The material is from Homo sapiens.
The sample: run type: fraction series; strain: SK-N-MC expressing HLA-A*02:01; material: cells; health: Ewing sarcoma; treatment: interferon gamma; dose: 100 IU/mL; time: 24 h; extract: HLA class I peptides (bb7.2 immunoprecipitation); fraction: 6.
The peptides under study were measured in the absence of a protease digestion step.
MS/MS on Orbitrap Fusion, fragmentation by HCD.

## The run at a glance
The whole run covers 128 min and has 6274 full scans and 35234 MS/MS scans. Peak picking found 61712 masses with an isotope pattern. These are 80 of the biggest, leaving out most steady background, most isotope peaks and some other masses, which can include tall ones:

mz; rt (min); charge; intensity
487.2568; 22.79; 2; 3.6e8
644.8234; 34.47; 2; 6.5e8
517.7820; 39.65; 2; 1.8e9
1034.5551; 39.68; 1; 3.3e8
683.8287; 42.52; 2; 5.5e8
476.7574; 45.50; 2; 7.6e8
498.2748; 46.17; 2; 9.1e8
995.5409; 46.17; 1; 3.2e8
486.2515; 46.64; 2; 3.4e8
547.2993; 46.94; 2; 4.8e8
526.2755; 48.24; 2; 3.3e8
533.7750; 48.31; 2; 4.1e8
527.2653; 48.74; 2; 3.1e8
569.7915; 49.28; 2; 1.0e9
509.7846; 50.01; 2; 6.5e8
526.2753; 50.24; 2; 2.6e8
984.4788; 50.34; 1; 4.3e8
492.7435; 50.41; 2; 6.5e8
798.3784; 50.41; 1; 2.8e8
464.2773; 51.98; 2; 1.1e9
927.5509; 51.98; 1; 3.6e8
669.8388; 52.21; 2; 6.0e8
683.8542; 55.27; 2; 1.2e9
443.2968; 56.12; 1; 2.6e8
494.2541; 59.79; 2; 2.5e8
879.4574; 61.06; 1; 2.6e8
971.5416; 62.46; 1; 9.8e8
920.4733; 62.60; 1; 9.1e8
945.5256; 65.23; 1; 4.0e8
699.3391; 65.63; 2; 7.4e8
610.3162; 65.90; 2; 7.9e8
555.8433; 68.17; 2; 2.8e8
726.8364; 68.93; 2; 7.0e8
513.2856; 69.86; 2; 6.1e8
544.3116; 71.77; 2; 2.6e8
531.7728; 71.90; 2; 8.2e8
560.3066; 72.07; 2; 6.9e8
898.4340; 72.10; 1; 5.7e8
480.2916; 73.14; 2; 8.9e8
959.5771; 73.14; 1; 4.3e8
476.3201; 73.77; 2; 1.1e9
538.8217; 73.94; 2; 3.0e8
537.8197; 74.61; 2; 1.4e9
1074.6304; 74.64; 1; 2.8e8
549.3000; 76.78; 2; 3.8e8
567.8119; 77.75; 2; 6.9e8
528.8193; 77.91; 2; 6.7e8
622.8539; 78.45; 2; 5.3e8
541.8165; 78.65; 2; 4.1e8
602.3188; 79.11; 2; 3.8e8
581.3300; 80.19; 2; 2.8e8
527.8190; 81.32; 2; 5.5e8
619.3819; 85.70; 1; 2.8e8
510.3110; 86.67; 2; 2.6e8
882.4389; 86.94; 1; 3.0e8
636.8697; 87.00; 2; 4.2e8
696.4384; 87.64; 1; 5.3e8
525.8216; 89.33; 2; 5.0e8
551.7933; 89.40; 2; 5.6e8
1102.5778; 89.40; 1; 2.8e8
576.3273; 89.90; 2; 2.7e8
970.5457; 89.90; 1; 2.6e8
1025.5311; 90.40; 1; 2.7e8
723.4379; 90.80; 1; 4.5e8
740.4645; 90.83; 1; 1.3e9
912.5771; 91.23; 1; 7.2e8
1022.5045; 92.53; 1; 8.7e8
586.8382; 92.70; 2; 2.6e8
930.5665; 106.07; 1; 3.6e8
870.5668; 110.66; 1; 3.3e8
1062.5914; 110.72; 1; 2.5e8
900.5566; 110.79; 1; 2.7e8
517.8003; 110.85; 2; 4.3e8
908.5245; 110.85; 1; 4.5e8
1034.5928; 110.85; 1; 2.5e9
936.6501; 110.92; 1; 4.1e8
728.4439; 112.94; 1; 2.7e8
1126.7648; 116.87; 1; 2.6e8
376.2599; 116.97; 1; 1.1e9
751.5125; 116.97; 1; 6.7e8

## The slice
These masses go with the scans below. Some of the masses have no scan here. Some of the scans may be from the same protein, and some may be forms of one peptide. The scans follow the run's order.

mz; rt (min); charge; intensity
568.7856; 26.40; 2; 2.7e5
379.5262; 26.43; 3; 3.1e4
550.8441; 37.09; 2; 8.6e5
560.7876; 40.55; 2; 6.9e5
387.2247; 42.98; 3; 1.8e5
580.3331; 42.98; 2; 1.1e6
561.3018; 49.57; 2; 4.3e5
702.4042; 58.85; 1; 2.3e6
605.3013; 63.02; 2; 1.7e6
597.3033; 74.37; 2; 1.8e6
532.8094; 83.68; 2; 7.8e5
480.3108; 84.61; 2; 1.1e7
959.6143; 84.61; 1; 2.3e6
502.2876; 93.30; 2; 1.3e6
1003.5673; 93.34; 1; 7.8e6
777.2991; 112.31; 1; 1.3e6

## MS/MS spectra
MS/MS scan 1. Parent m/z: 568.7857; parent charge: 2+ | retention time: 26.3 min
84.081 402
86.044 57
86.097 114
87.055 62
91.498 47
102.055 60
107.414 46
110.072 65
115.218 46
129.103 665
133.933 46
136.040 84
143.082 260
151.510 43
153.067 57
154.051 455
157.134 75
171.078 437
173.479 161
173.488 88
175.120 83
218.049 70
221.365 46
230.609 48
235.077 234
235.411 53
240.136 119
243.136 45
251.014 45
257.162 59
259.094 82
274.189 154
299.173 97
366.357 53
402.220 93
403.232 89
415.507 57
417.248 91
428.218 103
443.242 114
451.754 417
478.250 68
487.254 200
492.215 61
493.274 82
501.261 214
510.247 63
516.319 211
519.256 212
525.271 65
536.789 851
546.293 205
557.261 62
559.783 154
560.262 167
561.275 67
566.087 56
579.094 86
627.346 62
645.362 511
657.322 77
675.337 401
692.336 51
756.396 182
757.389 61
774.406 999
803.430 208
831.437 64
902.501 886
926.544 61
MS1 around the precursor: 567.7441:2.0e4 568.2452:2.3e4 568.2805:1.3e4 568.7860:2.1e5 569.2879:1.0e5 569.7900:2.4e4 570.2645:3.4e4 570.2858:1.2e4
Explained peaks: 84.081 -> K-NH3 immonium | 86.097 -> L/I immonium | 102.055 -> E immonium | 171.078 -> b2-CH4SO | 235.077 -> b2 | 257.162 -> y2-NH3 | 274.189 -> y2 | 299.173 -> b3-CH4SO | 403.232 -> y3 | 428.218 -> b4-CH4SO | 443.242 -> y7-NH3 2+ | 451.754 -> y7 2+ | 492.215 -> b4 | 493.274 -> y8-CH4SO 2+ | 510.247 -> b8 2+ | 516.319 -> y4 | 525.271 -> y8 2+ | 536.789 -> prec-CH4SO 2+ | 557.261 -> b5-CH4SO | 559.783 -> prec-H2O 2+ | 627.346 -> y5-H2O | 645.362 -> y5 | 756.396 -> y6-H2O | 774.406 -> y6 | 902.501 -> y7
ID: SM[+15.9949]KEELERV
Estimated confidence: 0.99

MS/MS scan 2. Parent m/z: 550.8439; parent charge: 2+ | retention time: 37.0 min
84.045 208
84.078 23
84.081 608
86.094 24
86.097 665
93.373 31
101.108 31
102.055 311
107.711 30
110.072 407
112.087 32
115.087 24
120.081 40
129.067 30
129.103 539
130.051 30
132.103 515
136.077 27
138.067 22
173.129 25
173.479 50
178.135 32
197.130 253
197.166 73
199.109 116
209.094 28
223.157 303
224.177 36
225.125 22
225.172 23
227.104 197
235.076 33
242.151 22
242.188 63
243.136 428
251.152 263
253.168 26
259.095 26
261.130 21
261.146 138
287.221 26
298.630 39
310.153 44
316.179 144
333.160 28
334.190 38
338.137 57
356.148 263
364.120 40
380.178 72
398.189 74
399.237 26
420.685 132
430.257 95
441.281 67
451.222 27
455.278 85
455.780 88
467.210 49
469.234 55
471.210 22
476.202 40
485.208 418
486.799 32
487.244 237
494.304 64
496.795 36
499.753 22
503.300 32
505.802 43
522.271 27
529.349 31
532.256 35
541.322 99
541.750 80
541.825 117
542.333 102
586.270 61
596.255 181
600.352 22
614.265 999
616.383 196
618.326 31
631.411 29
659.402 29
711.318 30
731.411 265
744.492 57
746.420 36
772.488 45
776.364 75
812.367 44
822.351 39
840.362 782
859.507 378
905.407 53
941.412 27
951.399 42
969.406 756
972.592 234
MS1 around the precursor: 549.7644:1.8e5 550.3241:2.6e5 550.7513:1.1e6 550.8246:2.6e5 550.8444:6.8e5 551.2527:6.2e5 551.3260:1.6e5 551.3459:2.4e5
Explained peaks: 84.045 -> Q-NH3 immonium | 84.081 -> K-NH3 immonium | 86.097 -> L/I immonium | 101.108 -> a1 | 112.087 -> R-NH3 immonium | 132.103 -> y1 | 224.177 -> b2-H2O | 242.151 -> y2-H2O | 242.188 -> b2 | 243.136 -> y2-NH3 | 399.237 -> y3-NH3 | 430.257 -> y7 2+ | 486.799 -> y8 2+ | 529.349 -> y4 | 542.333 -> prec-NH3 2+ | 616.383 -> y5 | 731.411 -> y6 | 859.507 -> y7 | 972.592 -> y8
ID: KLKDSLRQL
Estimated confidence: 0.99
Apparently also in the isolation window: HIM[+15.9949]SEPEEI, 2+, precursor 550.75. Ions: 251.152 -> b2 | 261.146 -> y2 | 398.189 -> b3 | 487.244 -> y4 | 614.265 -> b5 | 711.318 -> b6 | 840.362 -> b7 | 969.406 -> b8

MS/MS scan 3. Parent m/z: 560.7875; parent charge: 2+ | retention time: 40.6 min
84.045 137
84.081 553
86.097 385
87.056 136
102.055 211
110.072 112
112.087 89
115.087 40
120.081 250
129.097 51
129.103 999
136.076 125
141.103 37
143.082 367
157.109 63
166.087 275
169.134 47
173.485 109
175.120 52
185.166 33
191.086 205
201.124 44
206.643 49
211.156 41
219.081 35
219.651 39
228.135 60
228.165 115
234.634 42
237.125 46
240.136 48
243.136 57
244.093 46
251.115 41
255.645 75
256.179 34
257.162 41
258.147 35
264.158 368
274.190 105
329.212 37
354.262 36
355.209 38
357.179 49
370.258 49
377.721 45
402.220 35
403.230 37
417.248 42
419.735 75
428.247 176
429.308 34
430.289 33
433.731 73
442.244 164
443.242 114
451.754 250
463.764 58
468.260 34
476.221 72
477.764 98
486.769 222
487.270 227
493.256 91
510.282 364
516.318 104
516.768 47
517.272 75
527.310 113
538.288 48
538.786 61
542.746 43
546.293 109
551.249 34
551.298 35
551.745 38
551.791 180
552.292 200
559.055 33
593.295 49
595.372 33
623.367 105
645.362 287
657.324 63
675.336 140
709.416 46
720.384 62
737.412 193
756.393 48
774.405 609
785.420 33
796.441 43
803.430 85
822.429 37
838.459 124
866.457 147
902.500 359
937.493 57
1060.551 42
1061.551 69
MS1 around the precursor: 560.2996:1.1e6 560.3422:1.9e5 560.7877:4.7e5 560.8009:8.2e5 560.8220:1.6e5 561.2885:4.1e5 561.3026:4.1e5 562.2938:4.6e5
Relative to scan 1, this peptide measures about 16.00 Da lighter. The peaks in common include that scan's y2, y3, y4, y5, y6, y7 and y7 2+. Shifted by that mass, divided by the ion's charge: that scan's b2 to 219.081, b4 to 476.221, y8 2+ to 517.272.
Explained peaks: 84.045 -> E-H2O immonium | 84.081 -> K-NH3 immonium | 86.097 -> L/I immonium | 102.055 -> E immonium | 112.087 -> R-NH3 immonium | 191.086 -> a2 | 219.081 -> b2 | 256.179 -> y2-H2O | 257.162 -> y2-NH3 | 274.190 -> y2 | 403.230 -> y3 | 443.242 -> y7-NH3 2+ | 451.754 -> y7 2+ | 476.221 -> b4 | 516.318 -> y4 | 517.272 -> y8 2+ | 551.791 -> prec-H2O 2+ | 552.292 -> prec-H2O 2+ isotope | 645.362 -> y5 | 756.393 -> y6-H2O | 774.405 -> y6 | 902.500 -> y7
ID: SMKEELERV
Estimated confidence: 0.99

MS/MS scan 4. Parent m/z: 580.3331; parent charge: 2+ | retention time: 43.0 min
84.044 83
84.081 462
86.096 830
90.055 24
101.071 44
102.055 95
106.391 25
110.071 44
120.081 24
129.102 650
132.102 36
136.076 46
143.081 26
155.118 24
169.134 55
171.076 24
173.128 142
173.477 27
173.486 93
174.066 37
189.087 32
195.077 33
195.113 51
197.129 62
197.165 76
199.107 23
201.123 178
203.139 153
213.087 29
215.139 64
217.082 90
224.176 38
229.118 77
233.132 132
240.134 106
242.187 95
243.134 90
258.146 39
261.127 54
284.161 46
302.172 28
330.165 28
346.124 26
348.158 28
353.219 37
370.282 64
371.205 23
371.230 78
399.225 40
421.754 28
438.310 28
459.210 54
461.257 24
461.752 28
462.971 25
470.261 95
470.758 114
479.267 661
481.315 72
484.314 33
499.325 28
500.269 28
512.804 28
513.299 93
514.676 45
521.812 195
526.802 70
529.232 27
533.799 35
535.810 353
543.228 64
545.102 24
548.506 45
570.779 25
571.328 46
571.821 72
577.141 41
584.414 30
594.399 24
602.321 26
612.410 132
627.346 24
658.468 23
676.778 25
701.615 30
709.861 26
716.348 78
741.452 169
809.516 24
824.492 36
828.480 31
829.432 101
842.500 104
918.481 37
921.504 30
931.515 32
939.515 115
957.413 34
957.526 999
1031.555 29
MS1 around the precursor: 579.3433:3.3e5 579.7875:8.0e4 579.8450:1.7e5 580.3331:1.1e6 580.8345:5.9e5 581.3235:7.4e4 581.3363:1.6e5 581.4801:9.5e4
Explained peaks: 84.044 -> E-H2O immonium | 84.081 -> K-NH3 immonium | 86.096 -> L/I immonium | 90.055 -> y1 | 102.055 -> E immonium | 189.087 -> internal TD-CO | 201.123 -> internal DI-CO | 203.139 -> y2 | 215.139 -> internal EL-CO | 217.082 -> internal TD | 224.176 -> b2-H2O | 229.118 -> internal DI | 240.134 -> internal KE-H2O | 242.187 -> b2 | 243.134 -> internal EL | 258.146 -> internal KE | 330.165 -> internal TDI | 346.124 -> internal ETD | 370.282 -> b3 | 371.230 -> b6 2+ | 421.754 -> b7 2+ | 459.210 -> internal LETD | 470.261 -> b8-H2O 2+ | 470.758 -> b8-NH3 2+ | 479.267 -> b8 2+ | 481.315 -> b4-H2O | 484.314 -> internal LKEL | 499.325 -> b4 | 500.269 -> internal KELE | 526.802 -> b9-H2O 2+ | 535.810 -> b9 2+ | 571.328 -> prec-H2O 2+ | 571.821 -> prec-NH3 2+ | 584.414 -> a5 | 594.399 -> b5-H2O | 612.410 -> b5 | 741.452 -> b6 | 824.492 -> b7-H2O | 842.500 -> b7 | 918.481 -> y8 | 939.515 -> b8-H2O | 957.526 -> b8 | 1031.555 -> y9
ID: KLKELETDIA
Estimated confidence: 0.99

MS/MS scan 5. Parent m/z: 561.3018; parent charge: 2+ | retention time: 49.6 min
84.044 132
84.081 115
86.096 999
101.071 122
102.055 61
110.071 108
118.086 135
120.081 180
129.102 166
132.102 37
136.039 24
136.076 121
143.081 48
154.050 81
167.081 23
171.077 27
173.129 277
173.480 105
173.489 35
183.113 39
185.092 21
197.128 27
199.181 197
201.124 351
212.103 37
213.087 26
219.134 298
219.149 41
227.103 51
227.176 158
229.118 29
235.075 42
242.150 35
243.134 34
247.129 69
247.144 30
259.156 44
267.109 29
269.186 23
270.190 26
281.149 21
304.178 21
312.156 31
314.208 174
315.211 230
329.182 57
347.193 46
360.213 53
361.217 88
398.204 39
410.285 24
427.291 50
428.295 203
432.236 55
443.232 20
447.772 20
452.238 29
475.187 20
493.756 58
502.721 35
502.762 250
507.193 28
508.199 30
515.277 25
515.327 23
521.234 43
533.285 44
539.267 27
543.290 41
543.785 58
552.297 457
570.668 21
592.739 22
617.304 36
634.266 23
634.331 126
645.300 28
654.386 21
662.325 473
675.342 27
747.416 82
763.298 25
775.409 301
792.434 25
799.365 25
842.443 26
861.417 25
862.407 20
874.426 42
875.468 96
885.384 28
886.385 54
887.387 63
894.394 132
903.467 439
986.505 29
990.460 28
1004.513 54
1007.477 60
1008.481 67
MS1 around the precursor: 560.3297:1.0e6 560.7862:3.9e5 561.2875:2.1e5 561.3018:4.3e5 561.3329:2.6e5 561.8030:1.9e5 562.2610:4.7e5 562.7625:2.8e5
Explained peaks: 84.044 -> E-H2O immonium | 86.096 -> L/I immonium | 101.071 -> Q immonium | 102.055 -> E immonium | 118.086 -> y1 | 120.081 -> F immonium | 201.124 -> y2-H2O | 219.134 -> y2 | 242.150 -> internal IQ | 243.134 -> internal EI | 304.178 -> b2 | 329.182 -> y3-H2O | 347.193 -> y3 | 432.236 -> b3 | 443.232 -> b7-H2O 2+ | 452.238 -> b7 2+ | 493.756 -> b8-H2O 2+ | 502.762 -> b8 2+ | 515.277 -> b4-H2O | 533.285 -> b4 | 552.297 -> prec-H2O 2+ | 634.331 -> a5 | 645.300 -> b5-NH3 | 662.325 -> b5 | 747.416 -> a6 | 775.409 -> b6 | 875.468 -> a7 | 903.467 -> b7 | 986.505 -> b8-H2O | 1004.513 -> b8
ID: RFQTEIQTV
Estimated confidence: 0.99

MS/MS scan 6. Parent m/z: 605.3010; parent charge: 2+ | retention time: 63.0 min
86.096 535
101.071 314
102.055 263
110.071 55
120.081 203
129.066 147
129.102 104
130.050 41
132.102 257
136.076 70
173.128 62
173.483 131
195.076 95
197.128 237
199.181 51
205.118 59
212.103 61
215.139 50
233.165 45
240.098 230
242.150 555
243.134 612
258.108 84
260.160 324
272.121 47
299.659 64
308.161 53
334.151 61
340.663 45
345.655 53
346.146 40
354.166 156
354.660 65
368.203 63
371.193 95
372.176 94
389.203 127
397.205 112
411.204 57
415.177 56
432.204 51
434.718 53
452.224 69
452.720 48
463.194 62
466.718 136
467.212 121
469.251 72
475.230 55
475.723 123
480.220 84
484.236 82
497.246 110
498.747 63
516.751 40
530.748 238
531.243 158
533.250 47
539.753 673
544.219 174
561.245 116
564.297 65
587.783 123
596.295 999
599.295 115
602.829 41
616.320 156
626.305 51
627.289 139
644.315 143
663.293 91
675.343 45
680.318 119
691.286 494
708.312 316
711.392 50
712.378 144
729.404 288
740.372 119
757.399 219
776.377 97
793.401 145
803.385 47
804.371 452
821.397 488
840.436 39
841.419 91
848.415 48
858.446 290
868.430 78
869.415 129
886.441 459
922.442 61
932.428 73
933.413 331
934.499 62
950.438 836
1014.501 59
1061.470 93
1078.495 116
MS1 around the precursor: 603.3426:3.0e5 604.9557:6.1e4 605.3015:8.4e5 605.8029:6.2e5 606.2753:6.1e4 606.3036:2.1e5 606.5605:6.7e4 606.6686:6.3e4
Explained peaks: 86.096 -> L/I immonium | 101.071 -> a1 | 102.055 -> E immonium | 120.081 -> F immonium | 132.102 -> y1 | 212.103 -> b2-CH4SO | 240.098 -> internal EQ-H2O | 242.150 -> y2-H2O | 243.134 -> y2-NH3 | 258.108 -> internal EQ | 260.160 -> y2 | 272.121 -> b4-H2O 2+ | 345.655 -> b5-H2O 2+ | 346.146 -> b5-NH3 2+ | 354.660 -> b5 2+ | 368.203 -> b3-CH4SO | 371.193 -> y3-H2O | 372.176 -> y3-NH3 | 389.203 -> y3 | 411.204 -> b6 2+ | 415.177 -> b3-NH3 | 432.204 -> b3 | 466.718 -> b7-H2O 2+ | 467.212 -> b7-NH3 2+ | 475.723 -> b7 2+ | 497.246 -> b4-CH4SO | 530.748 -> b8-H2O 2+ | 531.243 -> b8-NH3 2+ | 533.250 -> a4 | 539.753 -> b8 2+ | 544.219 -> b4-NH3 | 561.245 -> b4 | 596.295 -> prec-H2O 2+ | 644.315 -> b5-CH4SO | 680.318 -> a5 | 691.286 -> b5-NH3 | 708.312 -> b5 | 757.399 -> b6-CH4SO | 793.401 -> a6 | 803.385 -> b6-H2O | 804.371 -> b6-NH3 | 821.397 -> b6 | 886.441 -> b7-CH4SO | 922.442 -> a7 | 932.428 -> b7-H2O | 933.413 -> b7-NH3 | 934.499 -> y7 | 950.438 -> b7 | 1014.501 -> b8-CH4SO | 1061.470 -> b8-NH3 | 1078.495 -> b8
ID: QM[+15.9949]REFLEQL
Estimated confidence: 0.99

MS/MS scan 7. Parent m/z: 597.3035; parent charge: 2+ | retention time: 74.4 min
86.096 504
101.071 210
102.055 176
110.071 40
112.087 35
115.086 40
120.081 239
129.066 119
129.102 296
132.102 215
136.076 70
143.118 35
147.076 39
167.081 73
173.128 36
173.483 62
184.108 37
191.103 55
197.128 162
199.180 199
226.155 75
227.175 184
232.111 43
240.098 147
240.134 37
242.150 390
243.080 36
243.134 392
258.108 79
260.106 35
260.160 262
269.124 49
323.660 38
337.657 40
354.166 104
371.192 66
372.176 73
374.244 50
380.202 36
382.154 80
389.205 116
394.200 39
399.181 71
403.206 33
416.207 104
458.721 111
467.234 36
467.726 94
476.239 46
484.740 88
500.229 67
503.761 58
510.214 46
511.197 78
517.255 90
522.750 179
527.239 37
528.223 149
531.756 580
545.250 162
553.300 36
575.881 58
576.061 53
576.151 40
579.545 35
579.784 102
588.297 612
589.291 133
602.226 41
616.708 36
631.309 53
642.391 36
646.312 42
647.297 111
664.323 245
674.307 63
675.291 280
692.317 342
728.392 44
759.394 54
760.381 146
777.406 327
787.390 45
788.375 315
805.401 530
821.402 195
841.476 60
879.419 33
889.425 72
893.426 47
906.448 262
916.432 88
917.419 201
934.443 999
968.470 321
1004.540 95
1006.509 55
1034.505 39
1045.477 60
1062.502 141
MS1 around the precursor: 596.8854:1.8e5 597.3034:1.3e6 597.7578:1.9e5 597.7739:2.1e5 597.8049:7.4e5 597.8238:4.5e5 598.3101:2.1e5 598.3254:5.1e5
Compared with scan 6, the neutral mass is about 16.00 Da lighter. Shared peaks include that scan's y1, y2 and y3. Moved by the same mass, divided by the ion's charge: scan 6's b3 to 416.207, b4 to 545.250, b5 to 692.317, b6 to 805.401, b6 2+ to 403.206.
Explained peaks: 86.096 -> L/I immonium | 101.071 -> a1 | 102.055 -> E immonium | 112.087 -> R-NH3 immonium | 120.081 -> F immonium | 132.102 -> y1 | 232.111 -> a2 | 240.098 -> internal EQ-H2O | 242.150 -> y2-H2O | 243.080 -> b2-NH3 | 243.134 -> y2-NH3 | 258.108 -> internal EQ | 260.106 -> b2 | 260.160 -> y2 | 337.657 -> b5-H2O 2+ | 371.192 -> y3-H2O | 372.176 -> y3-NH3 | 389.205 -> y3 | 394.200 -> b6-H2O 2+ | 399.181 -> b3-NH3 | 403.206 -> b6 2+ | 416.207 -> b3 | 458.721 -> b7-H2O 2+ | 467.726 -> b7 2+ | 517.255 -> a4 | 522.750 -> b8-H2O 2+ | 527.239 -> b4-H2O | 528.223 -> b4-NH3 | 531.756 -> b8 2+ | 545.250 -> b4 | 588.297 -> prec-H2O 2+ | 664.323 -> a5 | 674.307 -> b5-H2O | 675.291 -> b5-NH3 | 692.317 -> b5 | 760.381 -> y6-H2O | 777.406 -> a6 | 787.390 -> b6-H2O | 788.375 -> b6-NH3 | 805.401 -> b6 | 906.448 -> a7 | 916.432 -> b7-H2O | 917.419 -> b7-NH3 | 934.443 -> b7 | 1034.505 -> a8 | 1045.477 -> b8-NH3 | 1062.502 -> b8
ID: QMREFLEQL
Estimated confidence: 0.99

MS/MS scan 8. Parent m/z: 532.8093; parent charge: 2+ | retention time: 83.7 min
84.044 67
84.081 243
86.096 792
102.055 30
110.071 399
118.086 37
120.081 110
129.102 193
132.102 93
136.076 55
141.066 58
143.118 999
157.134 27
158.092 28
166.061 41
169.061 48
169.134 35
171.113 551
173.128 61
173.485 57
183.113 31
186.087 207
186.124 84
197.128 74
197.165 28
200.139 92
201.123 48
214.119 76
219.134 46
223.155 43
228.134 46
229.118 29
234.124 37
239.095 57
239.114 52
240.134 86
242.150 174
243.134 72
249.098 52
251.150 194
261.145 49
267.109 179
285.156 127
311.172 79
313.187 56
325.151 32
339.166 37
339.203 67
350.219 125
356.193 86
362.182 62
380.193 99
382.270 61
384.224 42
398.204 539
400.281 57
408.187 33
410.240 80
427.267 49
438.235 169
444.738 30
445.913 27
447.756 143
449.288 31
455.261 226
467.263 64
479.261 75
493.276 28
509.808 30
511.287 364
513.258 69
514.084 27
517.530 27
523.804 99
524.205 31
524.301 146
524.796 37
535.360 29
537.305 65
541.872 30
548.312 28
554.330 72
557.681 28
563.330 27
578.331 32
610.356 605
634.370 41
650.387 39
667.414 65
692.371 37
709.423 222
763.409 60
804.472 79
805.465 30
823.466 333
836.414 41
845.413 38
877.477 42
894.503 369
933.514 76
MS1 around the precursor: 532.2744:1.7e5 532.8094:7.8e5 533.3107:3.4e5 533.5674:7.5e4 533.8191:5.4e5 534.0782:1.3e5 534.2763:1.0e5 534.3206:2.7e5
Explained peaks: 84.044 -> E-H2O immonium | 86.096 -> L/I immonium | 102.055 -> E immonium | 110.071 -> H immonium | 132.102 -> y1 | 143.118 -> a2 | 158.092 -> internal AN-CO | 171.113 -> b2 | 186.087 -> internal AN | 186.124 -> internal NV-CO | 214.119 -> internal NV | 223.155 -> internal LH-CO | 239.114 -> internal HE-CO | 242.150 -> b3 | 243.134 -> y2-H2O | 249.098 -> internal HE-H2O | 251.150 -> internal LH | 261.145 -> y2 | 267.109 -> internal HE | 285.156 -> internal ANV | 313.187 -> internal NVV | 339.166 -> b4-NH3 | 350.219 -> internal VLH | 356.193 -> b4 | 380.193 -> y3-H2O | 384.224 -> internal ANVV | 398.204 -> y3 | 427.267 -> a5 | 438.235 -> b5-NH3 | 447.756 -> y8 2+ | 449.288 -> internal VVLH | 455.261 -> b5 | 467.263 -> b9 2+ | 479.261 -> internal VLHE | 493.276 -> y4-H2O | 511.287 -> y4 | 523.804 -> prec-H2O 2+ | 524.301 -> prec-NH3 2+ | 537.305 -> b6-NH3 | 554.330 -> b6 | 610.356 -> y5 | 650.387 -> b7-NH3 | 667.414 -> b7 | 709.423 -> y6 | 804.472 -> b8 | 823.466 -> y7 | 877.477 -> y8-NH3 | 894.503 -> y8 | 933.514 -> b9
ID: GLANVVLHEL
Estimated confidence: 0.99

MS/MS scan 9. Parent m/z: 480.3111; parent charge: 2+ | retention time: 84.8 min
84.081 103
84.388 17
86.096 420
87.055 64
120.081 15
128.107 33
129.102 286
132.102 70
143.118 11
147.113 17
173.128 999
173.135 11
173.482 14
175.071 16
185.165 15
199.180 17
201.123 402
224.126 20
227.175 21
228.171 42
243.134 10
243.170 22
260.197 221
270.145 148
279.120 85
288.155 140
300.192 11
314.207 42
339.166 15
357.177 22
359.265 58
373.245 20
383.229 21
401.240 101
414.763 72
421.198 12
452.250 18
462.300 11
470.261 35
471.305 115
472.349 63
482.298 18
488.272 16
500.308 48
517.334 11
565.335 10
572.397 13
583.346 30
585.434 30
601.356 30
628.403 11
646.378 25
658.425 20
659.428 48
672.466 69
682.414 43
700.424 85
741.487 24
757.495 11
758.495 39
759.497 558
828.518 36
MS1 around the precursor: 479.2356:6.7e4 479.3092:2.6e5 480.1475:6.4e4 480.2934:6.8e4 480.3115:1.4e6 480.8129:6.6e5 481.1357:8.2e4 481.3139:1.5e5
Explained peaks: 84.081 -> K-NH3 immonium | 86.096 -> L/I immonium | 132.102 -> y1 | 173.128 -> a2 | 175.071 -> internal SS | 199.180 -> internal LL-CO | 201.123 -> b2 | 227.175 -> internal LL | 228.171 -> internal VK | 243.170 -> y2-NH3 | 260.197 -> y2 | 270.145 -> b3-H2O | 288.155 -> b3 | 314.207 -> internal SLL | 357.177 -> b4-H2O | 359.265 -> y3 | 401.240 -> internal LSSL | 414.763 -> b8 2+ | 470.261 -> b5-H2O | 471.305 -> prec-H2O 2+ | 472.349 -> y4 | 488.272 -> b5 | 583.346 -> b6-H2O | 585.434 -> y5 | 601.356 -> b6 | 672.466 -> y6 | 682.414 -> b7-H2O | 700.424 -> b7 | 741.487 -> y7-H2O | 759.497 -> y7 | 828.518 -> b8
ID: SLSSLLVKL
Estimated confidence: 0.99

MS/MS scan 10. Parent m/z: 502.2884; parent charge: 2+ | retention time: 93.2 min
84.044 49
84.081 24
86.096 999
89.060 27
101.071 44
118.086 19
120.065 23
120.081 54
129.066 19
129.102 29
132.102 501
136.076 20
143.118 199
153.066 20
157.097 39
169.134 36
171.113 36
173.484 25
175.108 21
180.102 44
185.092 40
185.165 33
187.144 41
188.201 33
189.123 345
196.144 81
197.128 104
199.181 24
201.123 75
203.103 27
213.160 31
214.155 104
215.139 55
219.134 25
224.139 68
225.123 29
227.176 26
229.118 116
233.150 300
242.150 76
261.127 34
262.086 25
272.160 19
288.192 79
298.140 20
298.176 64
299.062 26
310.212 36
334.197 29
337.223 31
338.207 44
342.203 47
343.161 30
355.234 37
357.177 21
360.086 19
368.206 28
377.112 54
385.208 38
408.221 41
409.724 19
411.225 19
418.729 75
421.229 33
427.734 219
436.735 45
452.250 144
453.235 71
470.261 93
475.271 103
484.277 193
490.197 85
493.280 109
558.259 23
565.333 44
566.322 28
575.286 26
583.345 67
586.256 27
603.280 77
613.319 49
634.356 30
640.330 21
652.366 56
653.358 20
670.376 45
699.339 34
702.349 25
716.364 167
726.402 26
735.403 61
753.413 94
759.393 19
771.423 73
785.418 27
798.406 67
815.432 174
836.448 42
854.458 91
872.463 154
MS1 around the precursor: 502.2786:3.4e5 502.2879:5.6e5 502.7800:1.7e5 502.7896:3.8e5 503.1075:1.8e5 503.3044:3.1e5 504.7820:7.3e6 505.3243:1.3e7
Explained peaks: 84.044 -> Q-NH3 immonium | 86.096 -> L/I immonium | 101.071 -> a1 | 132.102 -> y1 | 175.108 -> internal TT-CO | 185.092 -> internal TT-H2O | 199.181 -> internal LI-CO | 201.123 -> internal LS | 203.103 -> internal TT | 214.155 -> a2 | 215.139 -> y2-H2O | 224.139 -> b2-H2O | 225.123 -> b2-NH3 | 227.176 -> internal LI | 229.118 -> internal ID | 233.150 -> y2 | 242.150 -> b2 | 334.197 -> y3 | 337.223 -> b3-H2O | 338.207 -> b3-NH3 | 342.203 -> internal LID | 355.234 -> b3 | 421.229 -> y4 | 452.250 -> b4-H2O | 453.235 -> b4-NH3 | 470.261 -> b4 | 493.280 -> prec-H2O 2+ | 565.333 -> b5-H2O | 566.322 -> b5-NH3 | 583.345 -> b5 | 652.366 -> b6-H2O | 670.376 -> b6 | 753.413 -> b7-H2O | 771.423 -> b7 | 854.458 -> b8-H2O
ID: QLIDLSTTL
Estimated confidence: 0.99

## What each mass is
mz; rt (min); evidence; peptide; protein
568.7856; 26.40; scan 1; SM[+15.9949]KEELERV; GOLGB1
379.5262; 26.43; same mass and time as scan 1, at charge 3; SM[+15.9949]KEELERV; GOLGB1
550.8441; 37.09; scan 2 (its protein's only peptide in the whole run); KLKDSLRQL; TRAPPC12 (rests on one peptide)
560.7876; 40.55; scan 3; SMKEELERV; GOLGB1
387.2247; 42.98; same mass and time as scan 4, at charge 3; KLKELETDIA; CEP290
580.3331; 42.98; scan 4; KLKELETDIA; CEP290
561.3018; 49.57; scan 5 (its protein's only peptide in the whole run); RFQTEIQTV; DARS1 (rests on one peptide)
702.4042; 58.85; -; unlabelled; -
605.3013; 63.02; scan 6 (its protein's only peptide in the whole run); QM[+15.9949]REFLEQL; MIS18BP1 (rests on one peptide)
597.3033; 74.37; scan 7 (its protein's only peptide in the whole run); QMREFLEQL; MIS18BP1 (rests on one peptide)
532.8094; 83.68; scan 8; GLANVVLHEL; GOLGB1
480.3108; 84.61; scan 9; SLSSLLVKL; CEP290
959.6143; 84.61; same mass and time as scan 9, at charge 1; SLSSLLVKL; CEP290
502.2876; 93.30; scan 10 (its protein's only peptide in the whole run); QLIDLSTTL; ABCD4 (rests on one peptide)
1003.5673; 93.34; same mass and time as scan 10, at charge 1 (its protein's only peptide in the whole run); QLIDLSTTL; ABCD4 (rests on one peptide)
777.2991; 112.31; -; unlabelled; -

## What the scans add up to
- Scans 1, 3 and 8: 2 peptides of Golgin subfamily B member 1 (GOLGB1, Q14789). These scans cover residues 7-16 and 1723-1731 of its 3259 residues.
- Scans 4 and 9: 2 peptides of Centrosomal protein of 290 kDa (CEP290, O15078). These scans cover residues 1636-1644 and 2278-2287 of its 2479 residues.